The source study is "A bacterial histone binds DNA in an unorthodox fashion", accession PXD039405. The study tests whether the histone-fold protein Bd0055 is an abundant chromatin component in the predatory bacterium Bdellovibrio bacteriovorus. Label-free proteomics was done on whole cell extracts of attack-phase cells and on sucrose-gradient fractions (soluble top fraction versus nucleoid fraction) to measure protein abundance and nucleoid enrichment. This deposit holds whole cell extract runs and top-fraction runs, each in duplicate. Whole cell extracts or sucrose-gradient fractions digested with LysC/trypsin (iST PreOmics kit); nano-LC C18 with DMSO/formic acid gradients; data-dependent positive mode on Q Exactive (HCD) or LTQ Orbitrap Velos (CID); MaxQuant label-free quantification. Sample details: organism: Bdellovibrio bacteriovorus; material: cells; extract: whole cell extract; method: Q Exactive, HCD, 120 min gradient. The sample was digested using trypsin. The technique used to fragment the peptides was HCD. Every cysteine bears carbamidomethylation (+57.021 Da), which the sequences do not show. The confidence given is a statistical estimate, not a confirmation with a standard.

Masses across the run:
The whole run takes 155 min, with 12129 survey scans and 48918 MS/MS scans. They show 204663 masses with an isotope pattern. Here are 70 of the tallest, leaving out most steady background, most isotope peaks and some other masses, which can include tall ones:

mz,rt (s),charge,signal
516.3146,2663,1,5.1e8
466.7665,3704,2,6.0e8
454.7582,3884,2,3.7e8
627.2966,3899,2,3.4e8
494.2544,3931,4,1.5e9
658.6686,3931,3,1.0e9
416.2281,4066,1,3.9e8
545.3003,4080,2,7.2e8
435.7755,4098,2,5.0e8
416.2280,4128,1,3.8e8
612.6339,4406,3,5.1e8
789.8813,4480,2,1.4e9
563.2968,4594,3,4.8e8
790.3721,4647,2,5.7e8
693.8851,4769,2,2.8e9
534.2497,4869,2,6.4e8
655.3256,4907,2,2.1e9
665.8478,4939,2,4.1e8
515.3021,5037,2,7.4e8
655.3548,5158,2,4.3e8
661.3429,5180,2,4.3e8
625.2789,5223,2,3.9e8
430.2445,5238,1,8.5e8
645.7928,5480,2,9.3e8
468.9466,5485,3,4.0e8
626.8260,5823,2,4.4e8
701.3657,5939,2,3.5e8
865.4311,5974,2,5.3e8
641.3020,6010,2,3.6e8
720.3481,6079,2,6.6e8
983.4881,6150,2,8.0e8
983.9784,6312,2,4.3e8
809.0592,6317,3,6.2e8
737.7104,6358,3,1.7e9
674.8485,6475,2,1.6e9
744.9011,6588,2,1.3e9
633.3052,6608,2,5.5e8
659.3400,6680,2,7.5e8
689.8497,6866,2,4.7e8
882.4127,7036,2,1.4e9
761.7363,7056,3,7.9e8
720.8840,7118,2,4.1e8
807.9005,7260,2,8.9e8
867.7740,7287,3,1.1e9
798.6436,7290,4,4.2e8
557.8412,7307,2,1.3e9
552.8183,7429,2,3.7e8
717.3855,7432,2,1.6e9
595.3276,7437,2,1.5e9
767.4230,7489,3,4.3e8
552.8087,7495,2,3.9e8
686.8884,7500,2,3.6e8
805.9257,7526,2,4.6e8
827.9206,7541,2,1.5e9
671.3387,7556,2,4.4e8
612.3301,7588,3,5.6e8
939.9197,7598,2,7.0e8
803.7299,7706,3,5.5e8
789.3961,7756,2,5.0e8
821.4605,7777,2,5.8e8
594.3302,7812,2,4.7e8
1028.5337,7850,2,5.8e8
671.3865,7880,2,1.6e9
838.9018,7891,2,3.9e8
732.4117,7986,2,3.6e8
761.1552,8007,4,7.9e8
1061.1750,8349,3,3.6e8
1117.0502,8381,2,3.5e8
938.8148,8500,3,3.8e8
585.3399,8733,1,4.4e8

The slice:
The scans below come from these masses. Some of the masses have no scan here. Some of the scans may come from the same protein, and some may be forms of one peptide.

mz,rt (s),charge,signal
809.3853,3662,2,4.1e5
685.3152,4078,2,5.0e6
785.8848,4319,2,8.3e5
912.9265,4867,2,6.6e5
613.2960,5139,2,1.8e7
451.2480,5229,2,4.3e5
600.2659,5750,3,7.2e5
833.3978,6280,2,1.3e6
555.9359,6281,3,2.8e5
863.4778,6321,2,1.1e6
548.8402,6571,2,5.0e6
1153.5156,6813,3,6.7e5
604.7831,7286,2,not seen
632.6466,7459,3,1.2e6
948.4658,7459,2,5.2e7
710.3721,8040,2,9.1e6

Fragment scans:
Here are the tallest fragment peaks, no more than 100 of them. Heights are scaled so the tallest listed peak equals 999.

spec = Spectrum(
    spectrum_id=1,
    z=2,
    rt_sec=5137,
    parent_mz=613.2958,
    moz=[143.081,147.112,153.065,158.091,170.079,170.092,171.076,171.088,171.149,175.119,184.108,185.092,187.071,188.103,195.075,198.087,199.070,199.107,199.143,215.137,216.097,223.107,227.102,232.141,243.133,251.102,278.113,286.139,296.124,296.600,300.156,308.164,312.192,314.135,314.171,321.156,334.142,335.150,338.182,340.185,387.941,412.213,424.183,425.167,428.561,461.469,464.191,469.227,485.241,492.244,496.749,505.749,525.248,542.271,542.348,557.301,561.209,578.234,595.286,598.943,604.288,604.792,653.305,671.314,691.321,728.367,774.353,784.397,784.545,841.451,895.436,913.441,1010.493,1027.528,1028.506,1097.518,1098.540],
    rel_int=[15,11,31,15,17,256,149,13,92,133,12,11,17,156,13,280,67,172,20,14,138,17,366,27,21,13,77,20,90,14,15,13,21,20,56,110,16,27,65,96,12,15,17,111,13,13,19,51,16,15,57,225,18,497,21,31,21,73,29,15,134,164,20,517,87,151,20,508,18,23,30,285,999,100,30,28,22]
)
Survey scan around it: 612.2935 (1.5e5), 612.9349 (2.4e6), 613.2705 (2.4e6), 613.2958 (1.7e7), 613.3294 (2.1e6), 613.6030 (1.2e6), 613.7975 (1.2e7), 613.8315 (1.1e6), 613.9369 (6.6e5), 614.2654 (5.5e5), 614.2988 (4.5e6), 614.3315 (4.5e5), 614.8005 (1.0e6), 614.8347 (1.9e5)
Top candidate: QSPEIEGFYR, 99%
Identified fragments: y(1) at 175.119, y(2) at 338.182, y(4) at 542.271, y(5) at 671.314, y(6) at 784.397, y(7) at 913.441, y(8) at 1010.493, y(8)^2+ at 505.749, y(9) at 1097.518, b(2) at 216.097, y(1)-17 at 158.091, y(2)-17 at 321.156, y(4)-17 at 525.248, y(5)-18 at 653.305, y(7)-18 at 895.436, y(8)-18^2+ at 496.749, b(2)-18 at 198.087, b(2)-17 at 199.070, b(3)-17 at 296.124, b(4)-18 at 424.183, b(4)-17 at 425.167, a(2) at 188.103, prec-18^2+ at 604.288, internal-SP at 185.092, internal-EG at 187.071, internal-PE-28 at 199.107, internal-EI-28 at 215.137, internal-PE at 227.102, internal-EI at 243.133, internal-IEG at 300.156, internal-SPE at 314.135, internal-PEI at 340.185, internal-PEIE at 469.227, prec-18^2+ M+1 at 604.792
Probable second peptide in the scan: VVDALGNPIDGR, 2+, precursor 613.33. Ions: b(2) at 199.143, y(2) at 232.141, b(3) at 314.171, y(5) at 557.301, y(7) at 728.367, y(8) at 841.451

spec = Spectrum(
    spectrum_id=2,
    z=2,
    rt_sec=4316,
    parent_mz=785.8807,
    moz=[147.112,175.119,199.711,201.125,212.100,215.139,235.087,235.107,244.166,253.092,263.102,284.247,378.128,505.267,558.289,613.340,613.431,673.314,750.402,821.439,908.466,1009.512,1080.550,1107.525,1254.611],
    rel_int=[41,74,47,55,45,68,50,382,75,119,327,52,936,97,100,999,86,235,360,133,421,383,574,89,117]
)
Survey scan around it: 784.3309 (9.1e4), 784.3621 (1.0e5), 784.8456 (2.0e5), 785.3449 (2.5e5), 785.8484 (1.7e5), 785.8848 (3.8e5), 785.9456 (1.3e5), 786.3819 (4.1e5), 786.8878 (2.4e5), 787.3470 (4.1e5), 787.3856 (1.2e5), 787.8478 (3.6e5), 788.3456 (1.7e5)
Top candidate: DFDIATSAHPNQVR, 99%
Identified fragments: y(1) at 175.119, y(5) at 613.340, y(6) at 750.402, y(7) at 821.439, y(8) at 908.466, y(9) at 1009.512, y(10) at 1080.550, b(2) at 263.102, b(3) at 378.128, a(2) at 235.107

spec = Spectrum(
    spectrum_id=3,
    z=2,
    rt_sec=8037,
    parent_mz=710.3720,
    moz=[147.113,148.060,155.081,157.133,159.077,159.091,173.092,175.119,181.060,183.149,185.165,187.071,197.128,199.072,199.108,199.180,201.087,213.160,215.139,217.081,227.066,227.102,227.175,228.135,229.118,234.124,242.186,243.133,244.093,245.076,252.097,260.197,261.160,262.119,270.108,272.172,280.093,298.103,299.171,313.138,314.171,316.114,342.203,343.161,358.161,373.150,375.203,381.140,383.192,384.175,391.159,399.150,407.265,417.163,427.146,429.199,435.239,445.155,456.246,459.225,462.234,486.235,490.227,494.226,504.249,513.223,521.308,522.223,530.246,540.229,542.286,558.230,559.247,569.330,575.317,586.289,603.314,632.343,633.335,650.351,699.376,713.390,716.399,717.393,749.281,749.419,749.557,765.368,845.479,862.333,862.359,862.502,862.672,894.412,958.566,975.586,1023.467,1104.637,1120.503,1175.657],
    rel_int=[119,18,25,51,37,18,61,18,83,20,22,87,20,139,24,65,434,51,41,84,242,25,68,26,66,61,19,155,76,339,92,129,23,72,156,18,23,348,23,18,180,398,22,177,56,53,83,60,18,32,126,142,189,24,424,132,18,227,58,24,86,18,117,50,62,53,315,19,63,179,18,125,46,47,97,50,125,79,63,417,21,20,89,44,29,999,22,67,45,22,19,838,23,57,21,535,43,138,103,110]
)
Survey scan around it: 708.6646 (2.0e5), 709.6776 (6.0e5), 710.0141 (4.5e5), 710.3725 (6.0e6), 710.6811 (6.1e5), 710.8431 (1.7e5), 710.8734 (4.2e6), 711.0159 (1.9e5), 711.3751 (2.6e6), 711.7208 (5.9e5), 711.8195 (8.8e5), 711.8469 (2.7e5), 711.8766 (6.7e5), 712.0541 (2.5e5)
Top candidate: EDAELIVENFLK, 99%
Identified fragments: y(1) at 147.113, y(2) at 260.197, y(3) at 407.265, y(4) at 521.308, y(5) at 650.351, y(6) at 749.419, y(7) at 862.502, y(8) at 975.586, y(9) at 1104.637, y(10) at 1175.657, b(2) at 245.076, b(3) at 316.114, b(4) at 445.155, y(2)-18 at 242.186, y(5)-18 at 632.343, y(7)-17 at 845.479, y(8)-17 at 958.566, b(2)-18 at 227.066, b(3)-18 at 298.103, b(4)-18 at 427.146, b(5)-18 at 540.229, a(2) at 217.081, a(4) at 417.163, internal-DA-28 at 159.077, internal-AE-28 at 173.092, internal-IV-28 at 185.165, internal-DA at 187.071, internal-LI-28 at 199.180, internal-AE at 201.087, internal-IV at 213.160, internal-EL-28 at 215.139, internal-LI at 227.175, internal-VE at 229.118, internal-NF-28 at 234.124, internal-EL at 243.133, internal-EN at 244.093, internal-FL at 261.160, internal-NF at 262.119, internal-AEL at 314.171, internal-IVE at 342.203, internal-VEN at 343.161, internal-ENF-18 at 373.150, internal-NFL at 375.203, internal-ENF at 391.159, internal-DAEL at 429.199, internal-IVEN at 456.246, internal-VENF at 490.227, internal-ENFL at 504.249

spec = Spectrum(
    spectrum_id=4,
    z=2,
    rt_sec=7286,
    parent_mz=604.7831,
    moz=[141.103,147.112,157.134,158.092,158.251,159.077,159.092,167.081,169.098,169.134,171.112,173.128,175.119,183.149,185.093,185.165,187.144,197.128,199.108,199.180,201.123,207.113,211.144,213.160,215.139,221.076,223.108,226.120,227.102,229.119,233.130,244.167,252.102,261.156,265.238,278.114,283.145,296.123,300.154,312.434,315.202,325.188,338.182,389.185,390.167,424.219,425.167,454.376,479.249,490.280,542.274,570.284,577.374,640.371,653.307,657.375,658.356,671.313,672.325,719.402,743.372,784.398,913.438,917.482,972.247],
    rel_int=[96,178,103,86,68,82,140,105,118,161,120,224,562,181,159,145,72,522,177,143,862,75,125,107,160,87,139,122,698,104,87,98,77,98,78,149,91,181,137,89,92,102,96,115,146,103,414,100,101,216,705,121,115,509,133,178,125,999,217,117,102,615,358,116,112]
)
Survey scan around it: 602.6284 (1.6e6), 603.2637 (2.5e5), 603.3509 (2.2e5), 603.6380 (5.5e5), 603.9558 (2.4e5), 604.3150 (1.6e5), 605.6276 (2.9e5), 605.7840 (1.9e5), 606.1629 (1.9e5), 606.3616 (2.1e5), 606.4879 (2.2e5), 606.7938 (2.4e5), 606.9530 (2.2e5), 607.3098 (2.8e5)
Compared with scan 1, this peptide measures about 17.03 Da lighter. The peaks in common include scan 1's y(1), y(2), y(4), y(5), y(6) and y(7).
Top candidate: [Gln->pyro-Glu]-QSPEIEGFYR, 99%
Identified fragments: y(1) at 175.119, y(2) at 338.182, y(4) at 542.274, y(5) at 671.313, y(6) at 784.398, y(7) at 913.438, b(3) at 296.123, b(4) at 425.167, y(1)-17 at 158.092, y(5)-18 at 653.307, b(3)-18 at 278.114, internal-IEG at 300.154

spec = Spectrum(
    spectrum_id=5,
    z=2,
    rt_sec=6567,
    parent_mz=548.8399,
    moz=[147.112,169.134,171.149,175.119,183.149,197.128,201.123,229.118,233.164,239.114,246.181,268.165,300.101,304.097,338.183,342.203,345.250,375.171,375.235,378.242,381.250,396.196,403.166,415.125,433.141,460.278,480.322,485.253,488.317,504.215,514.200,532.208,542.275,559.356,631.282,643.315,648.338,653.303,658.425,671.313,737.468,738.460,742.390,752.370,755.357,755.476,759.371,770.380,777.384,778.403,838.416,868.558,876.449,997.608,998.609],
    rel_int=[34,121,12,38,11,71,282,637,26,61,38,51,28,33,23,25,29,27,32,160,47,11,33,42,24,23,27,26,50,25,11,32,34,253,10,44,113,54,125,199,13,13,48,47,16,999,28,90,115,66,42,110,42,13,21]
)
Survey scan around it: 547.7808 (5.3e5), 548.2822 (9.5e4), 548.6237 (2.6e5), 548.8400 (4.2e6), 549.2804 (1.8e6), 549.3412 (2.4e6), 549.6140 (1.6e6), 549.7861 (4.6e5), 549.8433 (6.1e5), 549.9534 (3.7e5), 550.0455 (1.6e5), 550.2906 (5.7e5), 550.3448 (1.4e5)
Top candidate: VELPVALVTR, 50%; or VEIPVALVTR, 50%
These differ only by I and L, which have the same mass.
Identified fragments under the best match: y(1) at 175.119, y(3) at 375.235, y(4) at 488.317, y(5) at 559.356, y(6) at 658.425, y(7) at 755.476, y(7)^2+ at 378.242, y(8) at 868.558, y(9) at 997.608, b(2) at 229.118, b(3) at 342.203, y(7)-18 at 737.468, a(2) at 201.123, internal-PV-28 at 169.134, internal-PV at 197.128, internal-PVA at 268.165, internal-LPVA at 381.250
Probable second peptide in the scan: HTVFGEVVEGMDVVK, 3+, precursor 549.28. Ions: y(1) at 147.112, b(2) at 239.114, y(2) at 246.181, b(3) at 338.183, y(3) at 345.250, y(4) at 460.278, b(4) at 485.253, b(5) at 542.275, y(6) at 648.338, b(6) at 671.313, b(7) at 770.380, y(7) at 777.384, y(8) at 876.449

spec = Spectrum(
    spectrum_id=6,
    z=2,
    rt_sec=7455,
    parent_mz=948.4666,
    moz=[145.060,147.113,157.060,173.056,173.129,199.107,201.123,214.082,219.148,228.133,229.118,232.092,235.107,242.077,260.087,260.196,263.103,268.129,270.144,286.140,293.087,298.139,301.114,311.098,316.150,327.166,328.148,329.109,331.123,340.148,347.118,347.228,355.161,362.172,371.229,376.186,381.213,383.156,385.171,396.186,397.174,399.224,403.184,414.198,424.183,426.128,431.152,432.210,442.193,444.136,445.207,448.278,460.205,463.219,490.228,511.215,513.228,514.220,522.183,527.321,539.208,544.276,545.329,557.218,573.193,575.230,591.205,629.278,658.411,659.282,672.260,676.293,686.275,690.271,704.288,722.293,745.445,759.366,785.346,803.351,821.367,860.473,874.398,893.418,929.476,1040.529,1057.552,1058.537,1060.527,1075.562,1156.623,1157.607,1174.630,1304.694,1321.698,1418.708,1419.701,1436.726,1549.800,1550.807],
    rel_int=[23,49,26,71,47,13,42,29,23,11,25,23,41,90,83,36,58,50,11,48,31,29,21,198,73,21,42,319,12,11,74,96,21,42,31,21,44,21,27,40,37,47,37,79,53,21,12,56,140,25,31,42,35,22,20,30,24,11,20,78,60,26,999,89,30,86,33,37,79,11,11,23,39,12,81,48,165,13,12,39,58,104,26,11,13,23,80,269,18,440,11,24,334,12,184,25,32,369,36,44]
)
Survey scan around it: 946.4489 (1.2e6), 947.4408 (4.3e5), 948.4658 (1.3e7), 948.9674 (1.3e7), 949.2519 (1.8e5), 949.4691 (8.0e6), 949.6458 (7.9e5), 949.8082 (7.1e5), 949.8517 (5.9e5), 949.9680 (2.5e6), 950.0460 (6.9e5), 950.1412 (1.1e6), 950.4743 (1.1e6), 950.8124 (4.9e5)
Top candidate: DGSSIDFVQSDSLPTSLK, 99%
Identified fragments: y(1) at 147.113, y(2) at 260.196, y(3) at 347.228, y(4) at 448.278, y(5) at 545.329, y(6) at 658.411, y(7) at 745.445, y(8) at 860.473, y(10) at 1075.562, y(11) at 1174.630, y(12) at 1321.698, y(13) at 1436.726, y(14) at 1549.800, b(2) at 173.056, b(3) at 260.087, b(4) at 347.118, b(5) at 460.205, b(6) at 575.230, b(7) at 722.293, b(8) at 821.367, y(5)-18 at 527.321, y(10)-18 at 1057.552, y(10)-17 at 1058.537, y(11)-18 at 1156.623, y(11)-17 at 1157.607, y(13)-18 at 1418.708, y(13)-17 at 1419.701, b(3)-18 at 242.077, b(4)-18 at 329.109, b(5)-18 at 442.193, b(6)-18 at 557.218, b(7)-18 at 704.288, b(8)-18 at 803.351, a(2) at 145.060, a(3) at 232.092, a(5) at 432.210, internal-SI-28 at 173.129, internal-PT at 199.107, internal-SI at 201.123, internal-VQ at 228.133, internal-ID at 229.118, internal-DF-28 at 235.107, internal-DF at 263.103, internal-PTS-18 at 268.129, internal-PTS at 286.140, internal-SID-18 at 298.139, internal-SID at 316.150, internal-QSD at 331.123, internal-DFV at 362.172, internal-IDF at 376.186, internal-SLPT at 399.224, internal-SSID at 403.184, internal-SIDF at 463.219, internal-DFVQ at 490.228, y(14) M+1 at 1550.807

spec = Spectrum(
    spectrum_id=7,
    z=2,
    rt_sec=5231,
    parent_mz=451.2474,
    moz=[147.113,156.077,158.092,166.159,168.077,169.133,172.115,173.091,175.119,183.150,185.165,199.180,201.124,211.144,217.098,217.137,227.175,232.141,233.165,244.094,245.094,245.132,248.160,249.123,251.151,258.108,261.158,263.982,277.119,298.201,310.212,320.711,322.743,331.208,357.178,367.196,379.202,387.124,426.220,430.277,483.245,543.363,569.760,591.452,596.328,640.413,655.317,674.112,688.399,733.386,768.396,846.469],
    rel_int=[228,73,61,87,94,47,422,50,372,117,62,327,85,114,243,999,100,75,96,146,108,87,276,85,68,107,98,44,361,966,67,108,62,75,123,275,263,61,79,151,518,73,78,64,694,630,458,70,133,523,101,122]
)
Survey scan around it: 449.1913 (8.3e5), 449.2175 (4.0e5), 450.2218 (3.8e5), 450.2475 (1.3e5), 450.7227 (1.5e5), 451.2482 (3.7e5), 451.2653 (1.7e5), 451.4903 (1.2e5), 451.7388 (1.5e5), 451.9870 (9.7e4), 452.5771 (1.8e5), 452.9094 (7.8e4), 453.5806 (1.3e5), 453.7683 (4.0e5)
Top candidate: no peptide assigned
Seems to contain ions of: ILQDMGAEVIHLGHNR, 4+, precursor 451.49. Ions: y(1) at 175.119, b(2) at 227.175, y(3) at 426.220, y(4) at 483.245, y(5) at 596.328, y(6) at 733.386, y(7) at 846.469

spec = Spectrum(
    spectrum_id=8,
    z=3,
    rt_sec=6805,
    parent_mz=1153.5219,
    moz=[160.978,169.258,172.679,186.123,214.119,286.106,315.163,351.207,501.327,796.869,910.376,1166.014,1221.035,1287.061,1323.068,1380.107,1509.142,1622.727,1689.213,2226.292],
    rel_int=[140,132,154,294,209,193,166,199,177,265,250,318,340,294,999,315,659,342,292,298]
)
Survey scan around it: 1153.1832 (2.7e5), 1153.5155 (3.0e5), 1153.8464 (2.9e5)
Top candidate: NVTQEELADQGDDSVEGDNYFGTVEEDAVRR with an M+1 precursor, 55%; or NVTQEELADQGDDSVEGDN[Deamidated]YFGTVEEDAVRR, 5%
A deamidated peptide is hard to tell from a heavier isotope of the unmodified one.
Identified fragments under the best match: y(4) at 501.327, y(23)^2+ at 1287.061, y(29)^2+ at 1622.727, b(2) at 214.119, b(3) at 315.163, y(22)-17^2+ at 1221.035, a(2) at 186.123

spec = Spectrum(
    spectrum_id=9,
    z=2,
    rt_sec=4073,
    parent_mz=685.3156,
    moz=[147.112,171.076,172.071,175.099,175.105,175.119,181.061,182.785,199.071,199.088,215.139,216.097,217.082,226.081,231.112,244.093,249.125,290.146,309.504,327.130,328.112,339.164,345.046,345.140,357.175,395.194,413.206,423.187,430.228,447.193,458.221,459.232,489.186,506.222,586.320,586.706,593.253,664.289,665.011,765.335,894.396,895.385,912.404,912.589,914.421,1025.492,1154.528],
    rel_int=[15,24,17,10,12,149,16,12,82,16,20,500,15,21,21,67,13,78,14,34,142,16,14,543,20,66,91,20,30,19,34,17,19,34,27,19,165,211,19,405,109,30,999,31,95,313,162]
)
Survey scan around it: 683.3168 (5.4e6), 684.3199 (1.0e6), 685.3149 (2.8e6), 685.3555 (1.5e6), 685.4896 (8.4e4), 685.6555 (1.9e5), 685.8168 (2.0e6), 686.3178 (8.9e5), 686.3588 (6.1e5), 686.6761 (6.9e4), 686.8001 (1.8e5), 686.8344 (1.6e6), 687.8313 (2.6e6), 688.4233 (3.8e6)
Top candidate: TNEIFTASSEDR, 99%
Identified fragments: y(1) at 175.119, y(2) at 290.146, y(4) at 506.222, y(5) at 593.253, y(6) at 664.289, y(7) at 765.335, y(8) at 912.404, y(9) at 1025.492, y(10) at 1154.528, b(2) at 216.097, b(3) at 345.140, b(4) at 458.221, y(8)-18 at 894.396, y(8)-17 at 895.385, b(2)-17 at 199.071, b(3)-18 at 327.130, b(3)-17 at 328.112, a(4) at 430.228, internal-SE at 217.082, internal-NE-18 at 226.081, internal-FT-18 at 231.112, internal-NE at 244.093, internal-FT at 249.125, internal-NEI-18 at 339.164, internal-NEI at 357.175

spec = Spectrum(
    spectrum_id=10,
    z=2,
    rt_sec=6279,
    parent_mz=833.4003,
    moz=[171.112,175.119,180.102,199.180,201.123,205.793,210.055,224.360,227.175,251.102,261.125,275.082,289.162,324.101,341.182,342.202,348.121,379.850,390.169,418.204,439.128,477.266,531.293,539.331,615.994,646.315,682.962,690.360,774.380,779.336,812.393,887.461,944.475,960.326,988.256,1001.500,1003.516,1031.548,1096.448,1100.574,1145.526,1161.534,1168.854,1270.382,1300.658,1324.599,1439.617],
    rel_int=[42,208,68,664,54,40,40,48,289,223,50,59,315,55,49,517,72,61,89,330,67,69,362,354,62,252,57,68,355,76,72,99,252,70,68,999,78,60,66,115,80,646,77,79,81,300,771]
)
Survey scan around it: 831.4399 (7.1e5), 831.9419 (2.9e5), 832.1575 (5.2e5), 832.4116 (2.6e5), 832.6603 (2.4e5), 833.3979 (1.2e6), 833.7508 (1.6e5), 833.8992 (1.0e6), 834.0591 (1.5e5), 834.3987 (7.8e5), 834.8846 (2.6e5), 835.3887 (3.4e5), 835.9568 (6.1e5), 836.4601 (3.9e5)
Top candidate: LIDYCGGIQDIENR, 99%
Identified fragments: y(1) at 175.119, y(2) at 289.162, y(3) at 418.204, y(4) at 531.293, y(5) at 646.315, y(6) at 774.380, y(7) at 887.461, y(8) at 944.475, y(9) at 1001.500, y(10) at 1161.534, y(11) at 1324.599, y(12) at 1439.617, b(2) at 227.175, b(3) at 342.202, b(7) at 779.336, a(2) at 199.180, internal-GI at 171.112, internal-CGG at 275.082, internal-YC at 324.101, internal-DYC at 439.128

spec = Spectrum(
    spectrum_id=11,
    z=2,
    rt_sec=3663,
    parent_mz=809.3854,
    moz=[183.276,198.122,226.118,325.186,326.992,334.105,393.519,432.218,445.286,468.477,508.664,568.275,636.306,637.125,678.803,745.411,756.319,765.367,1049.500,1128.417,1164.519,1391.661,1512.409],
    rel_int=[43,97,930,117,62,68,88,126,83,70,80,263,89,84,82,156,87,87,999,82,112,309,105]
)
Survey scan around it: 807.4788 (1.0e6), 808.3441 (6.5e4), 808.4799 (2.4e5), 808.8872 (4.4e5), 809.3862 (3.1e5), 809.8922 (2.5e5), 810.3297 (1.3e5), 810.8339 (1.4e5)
Top candidate: unidentified

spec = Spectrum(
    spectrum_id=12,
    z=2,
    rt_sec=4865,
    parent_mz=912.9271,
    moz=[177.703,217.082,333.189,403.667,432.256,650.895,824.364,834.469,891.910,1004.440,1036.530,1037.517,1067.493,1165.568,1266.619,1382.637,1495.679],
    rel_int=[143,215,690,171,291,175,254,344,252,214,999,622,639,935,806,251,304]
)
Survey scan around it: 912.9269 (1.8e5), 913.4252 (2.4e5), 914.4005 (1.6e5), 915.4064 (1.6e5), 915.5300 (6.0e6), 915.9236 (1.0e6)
Top candidate: TDLNDTESDSTTLVASR, 99%
Identified fragments: y(3) at 333.189, y(4) at 432.256, y(8) at 834.469, y(10) at 1036.530, y(11) at 1165.568, y(12) at 1266.619, y(14) at 1495.679, b(2) at 217.082

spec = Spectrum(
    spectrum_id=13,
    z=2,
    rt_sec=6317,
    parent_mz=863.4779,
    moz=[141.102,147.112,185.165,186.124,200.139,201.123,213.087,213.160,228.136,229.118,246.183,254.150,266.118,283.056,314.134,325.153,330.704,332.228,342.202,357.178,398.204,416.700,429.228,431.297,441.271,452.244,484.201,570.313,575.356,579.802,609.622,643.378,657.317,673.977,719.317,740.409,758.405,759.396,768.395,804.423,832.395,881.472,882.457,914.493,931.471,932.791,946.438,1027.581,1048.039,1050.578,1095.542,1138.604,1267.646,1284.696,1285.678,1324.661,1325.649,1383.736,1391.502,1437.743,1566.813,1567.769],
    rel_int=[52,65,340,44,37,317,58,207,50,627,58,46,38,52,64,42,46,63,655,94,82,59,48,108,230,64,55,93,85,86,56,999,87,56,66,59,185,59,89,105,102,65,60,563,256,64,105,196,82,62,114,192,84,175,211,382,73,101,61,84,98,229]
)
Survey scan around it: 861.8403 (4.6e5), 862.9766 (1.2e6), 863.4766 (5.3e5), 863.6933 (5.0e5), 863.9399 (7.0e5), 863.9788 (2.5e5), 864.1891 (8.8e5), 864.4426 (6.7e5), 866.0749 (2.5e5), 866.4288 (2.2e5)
Top candidate: no peptide assigned

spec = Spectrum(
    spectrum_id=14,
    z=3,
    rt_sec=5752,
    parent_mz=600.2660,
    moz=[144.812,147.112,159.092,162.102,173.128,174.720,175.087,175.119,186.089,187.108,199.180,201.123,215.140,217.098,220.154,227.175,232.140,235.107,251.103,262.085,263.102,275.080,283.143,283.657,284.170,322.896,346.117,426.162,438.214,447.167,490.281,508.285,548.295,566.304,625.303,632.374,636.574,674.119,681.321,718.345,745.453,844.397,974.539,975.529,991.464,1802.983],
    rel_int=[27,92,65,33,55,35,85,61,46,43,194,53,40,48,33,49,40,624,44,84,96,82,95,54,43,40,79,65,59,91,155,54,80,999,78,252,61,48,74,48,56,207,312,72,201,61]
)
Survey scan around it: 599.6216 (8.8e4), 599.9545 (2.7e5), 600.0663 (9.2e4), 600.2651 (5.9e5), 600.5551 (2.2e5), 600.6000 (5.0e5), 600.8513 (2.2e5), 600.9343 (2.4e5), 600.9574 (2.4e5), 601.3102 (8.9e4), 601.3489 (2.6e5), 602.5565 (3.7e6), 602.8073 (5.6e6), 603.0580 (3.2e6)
Top candidate: DFTCNAVFYDPGQHK, 99%
Identified fragments: y(1) at 147.112, y(2) at 284.170, y(5) at 566.304, y(5)^2+ at 283.657, y(6) at 681.321, y(7) at 844.397, y(8) at 991.464, b(2) at 263.102, a(2) at 235.107, internal-NA at 186.089, internal-TC at 262.085, internal-CN at 275.080, internal-CNA at 346.117, internal-FYD at 426.162, internal-TCNA at 447.167

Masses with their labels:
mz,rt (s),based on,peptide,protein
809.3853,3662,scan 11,unknown,-
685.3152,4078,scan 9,TNEIFTASSEDR,Uncharacterized protein (Q6ML58)
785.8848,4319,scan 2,DFDIATSAHPNQVR,pcnB
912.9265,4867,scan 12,TDLNDTESDSTTLVASR,tamA
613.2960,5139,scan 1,QSPEIEGFYR,Uncharacterized protein (Q6MI73)
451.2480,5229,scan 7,unknown,-
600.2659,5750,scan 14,DFTCNAVFYDPGQHK,pcnB
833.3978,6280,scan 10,LIDYCGGIQDIENR,pcnB
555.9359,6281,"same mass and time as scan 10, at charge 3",LIDYCGGIQDIENR,pcnB
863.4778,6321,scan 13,unknown,-
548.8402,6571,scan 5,VELPVALVTR (I or L uncertain),Uncharacterized protein (Q6ML58)
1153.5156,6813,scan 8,NVTQEELADQGDDSVEGDNYFGTVEEDAVRR with an M+1 precursor (uncertain),"pcnB, if the peptide is right"
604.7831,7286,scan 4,[Gln->pyro-Glu]-QSPEIEGFYR,Uncharacterized protein (Q6MI73)
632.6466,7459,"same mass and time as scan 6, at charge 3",DGSSIDFVQSDSLPTSLK,Uncharacterized protein (Q6MI73)
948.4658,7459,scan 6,DGSSIDFVQSDSLPTSLK,Uncharacterized protein (Q6MI73)
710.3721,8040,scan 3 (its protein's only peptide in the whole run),EDAELIVENFLK,NADPH-dependent FMN reductase-like domain-containing protein (Q6MHD1) (rests on one peptide)

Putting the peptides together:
- Scans 1, 4 and 6: 2 peptides of Uncharacterized protein (Bd3296, Q6MI73). These scans cover residues 10-27 and 31-40 of its 95 residues.
- Scans 2, 10 and 14: 3 peptides of Poly(A) polymerase (pcnB, Q6MHS6). These scans cover residues 59-72 and 136-164 of its 409 residues. Scan 8 may belong here too.
- Scans 5 and 9: 2 peptides of Uncharacterized protein (Bd2162, Q6ML58). These scans cover residues 48-57 and 78-89 of its 131 residues.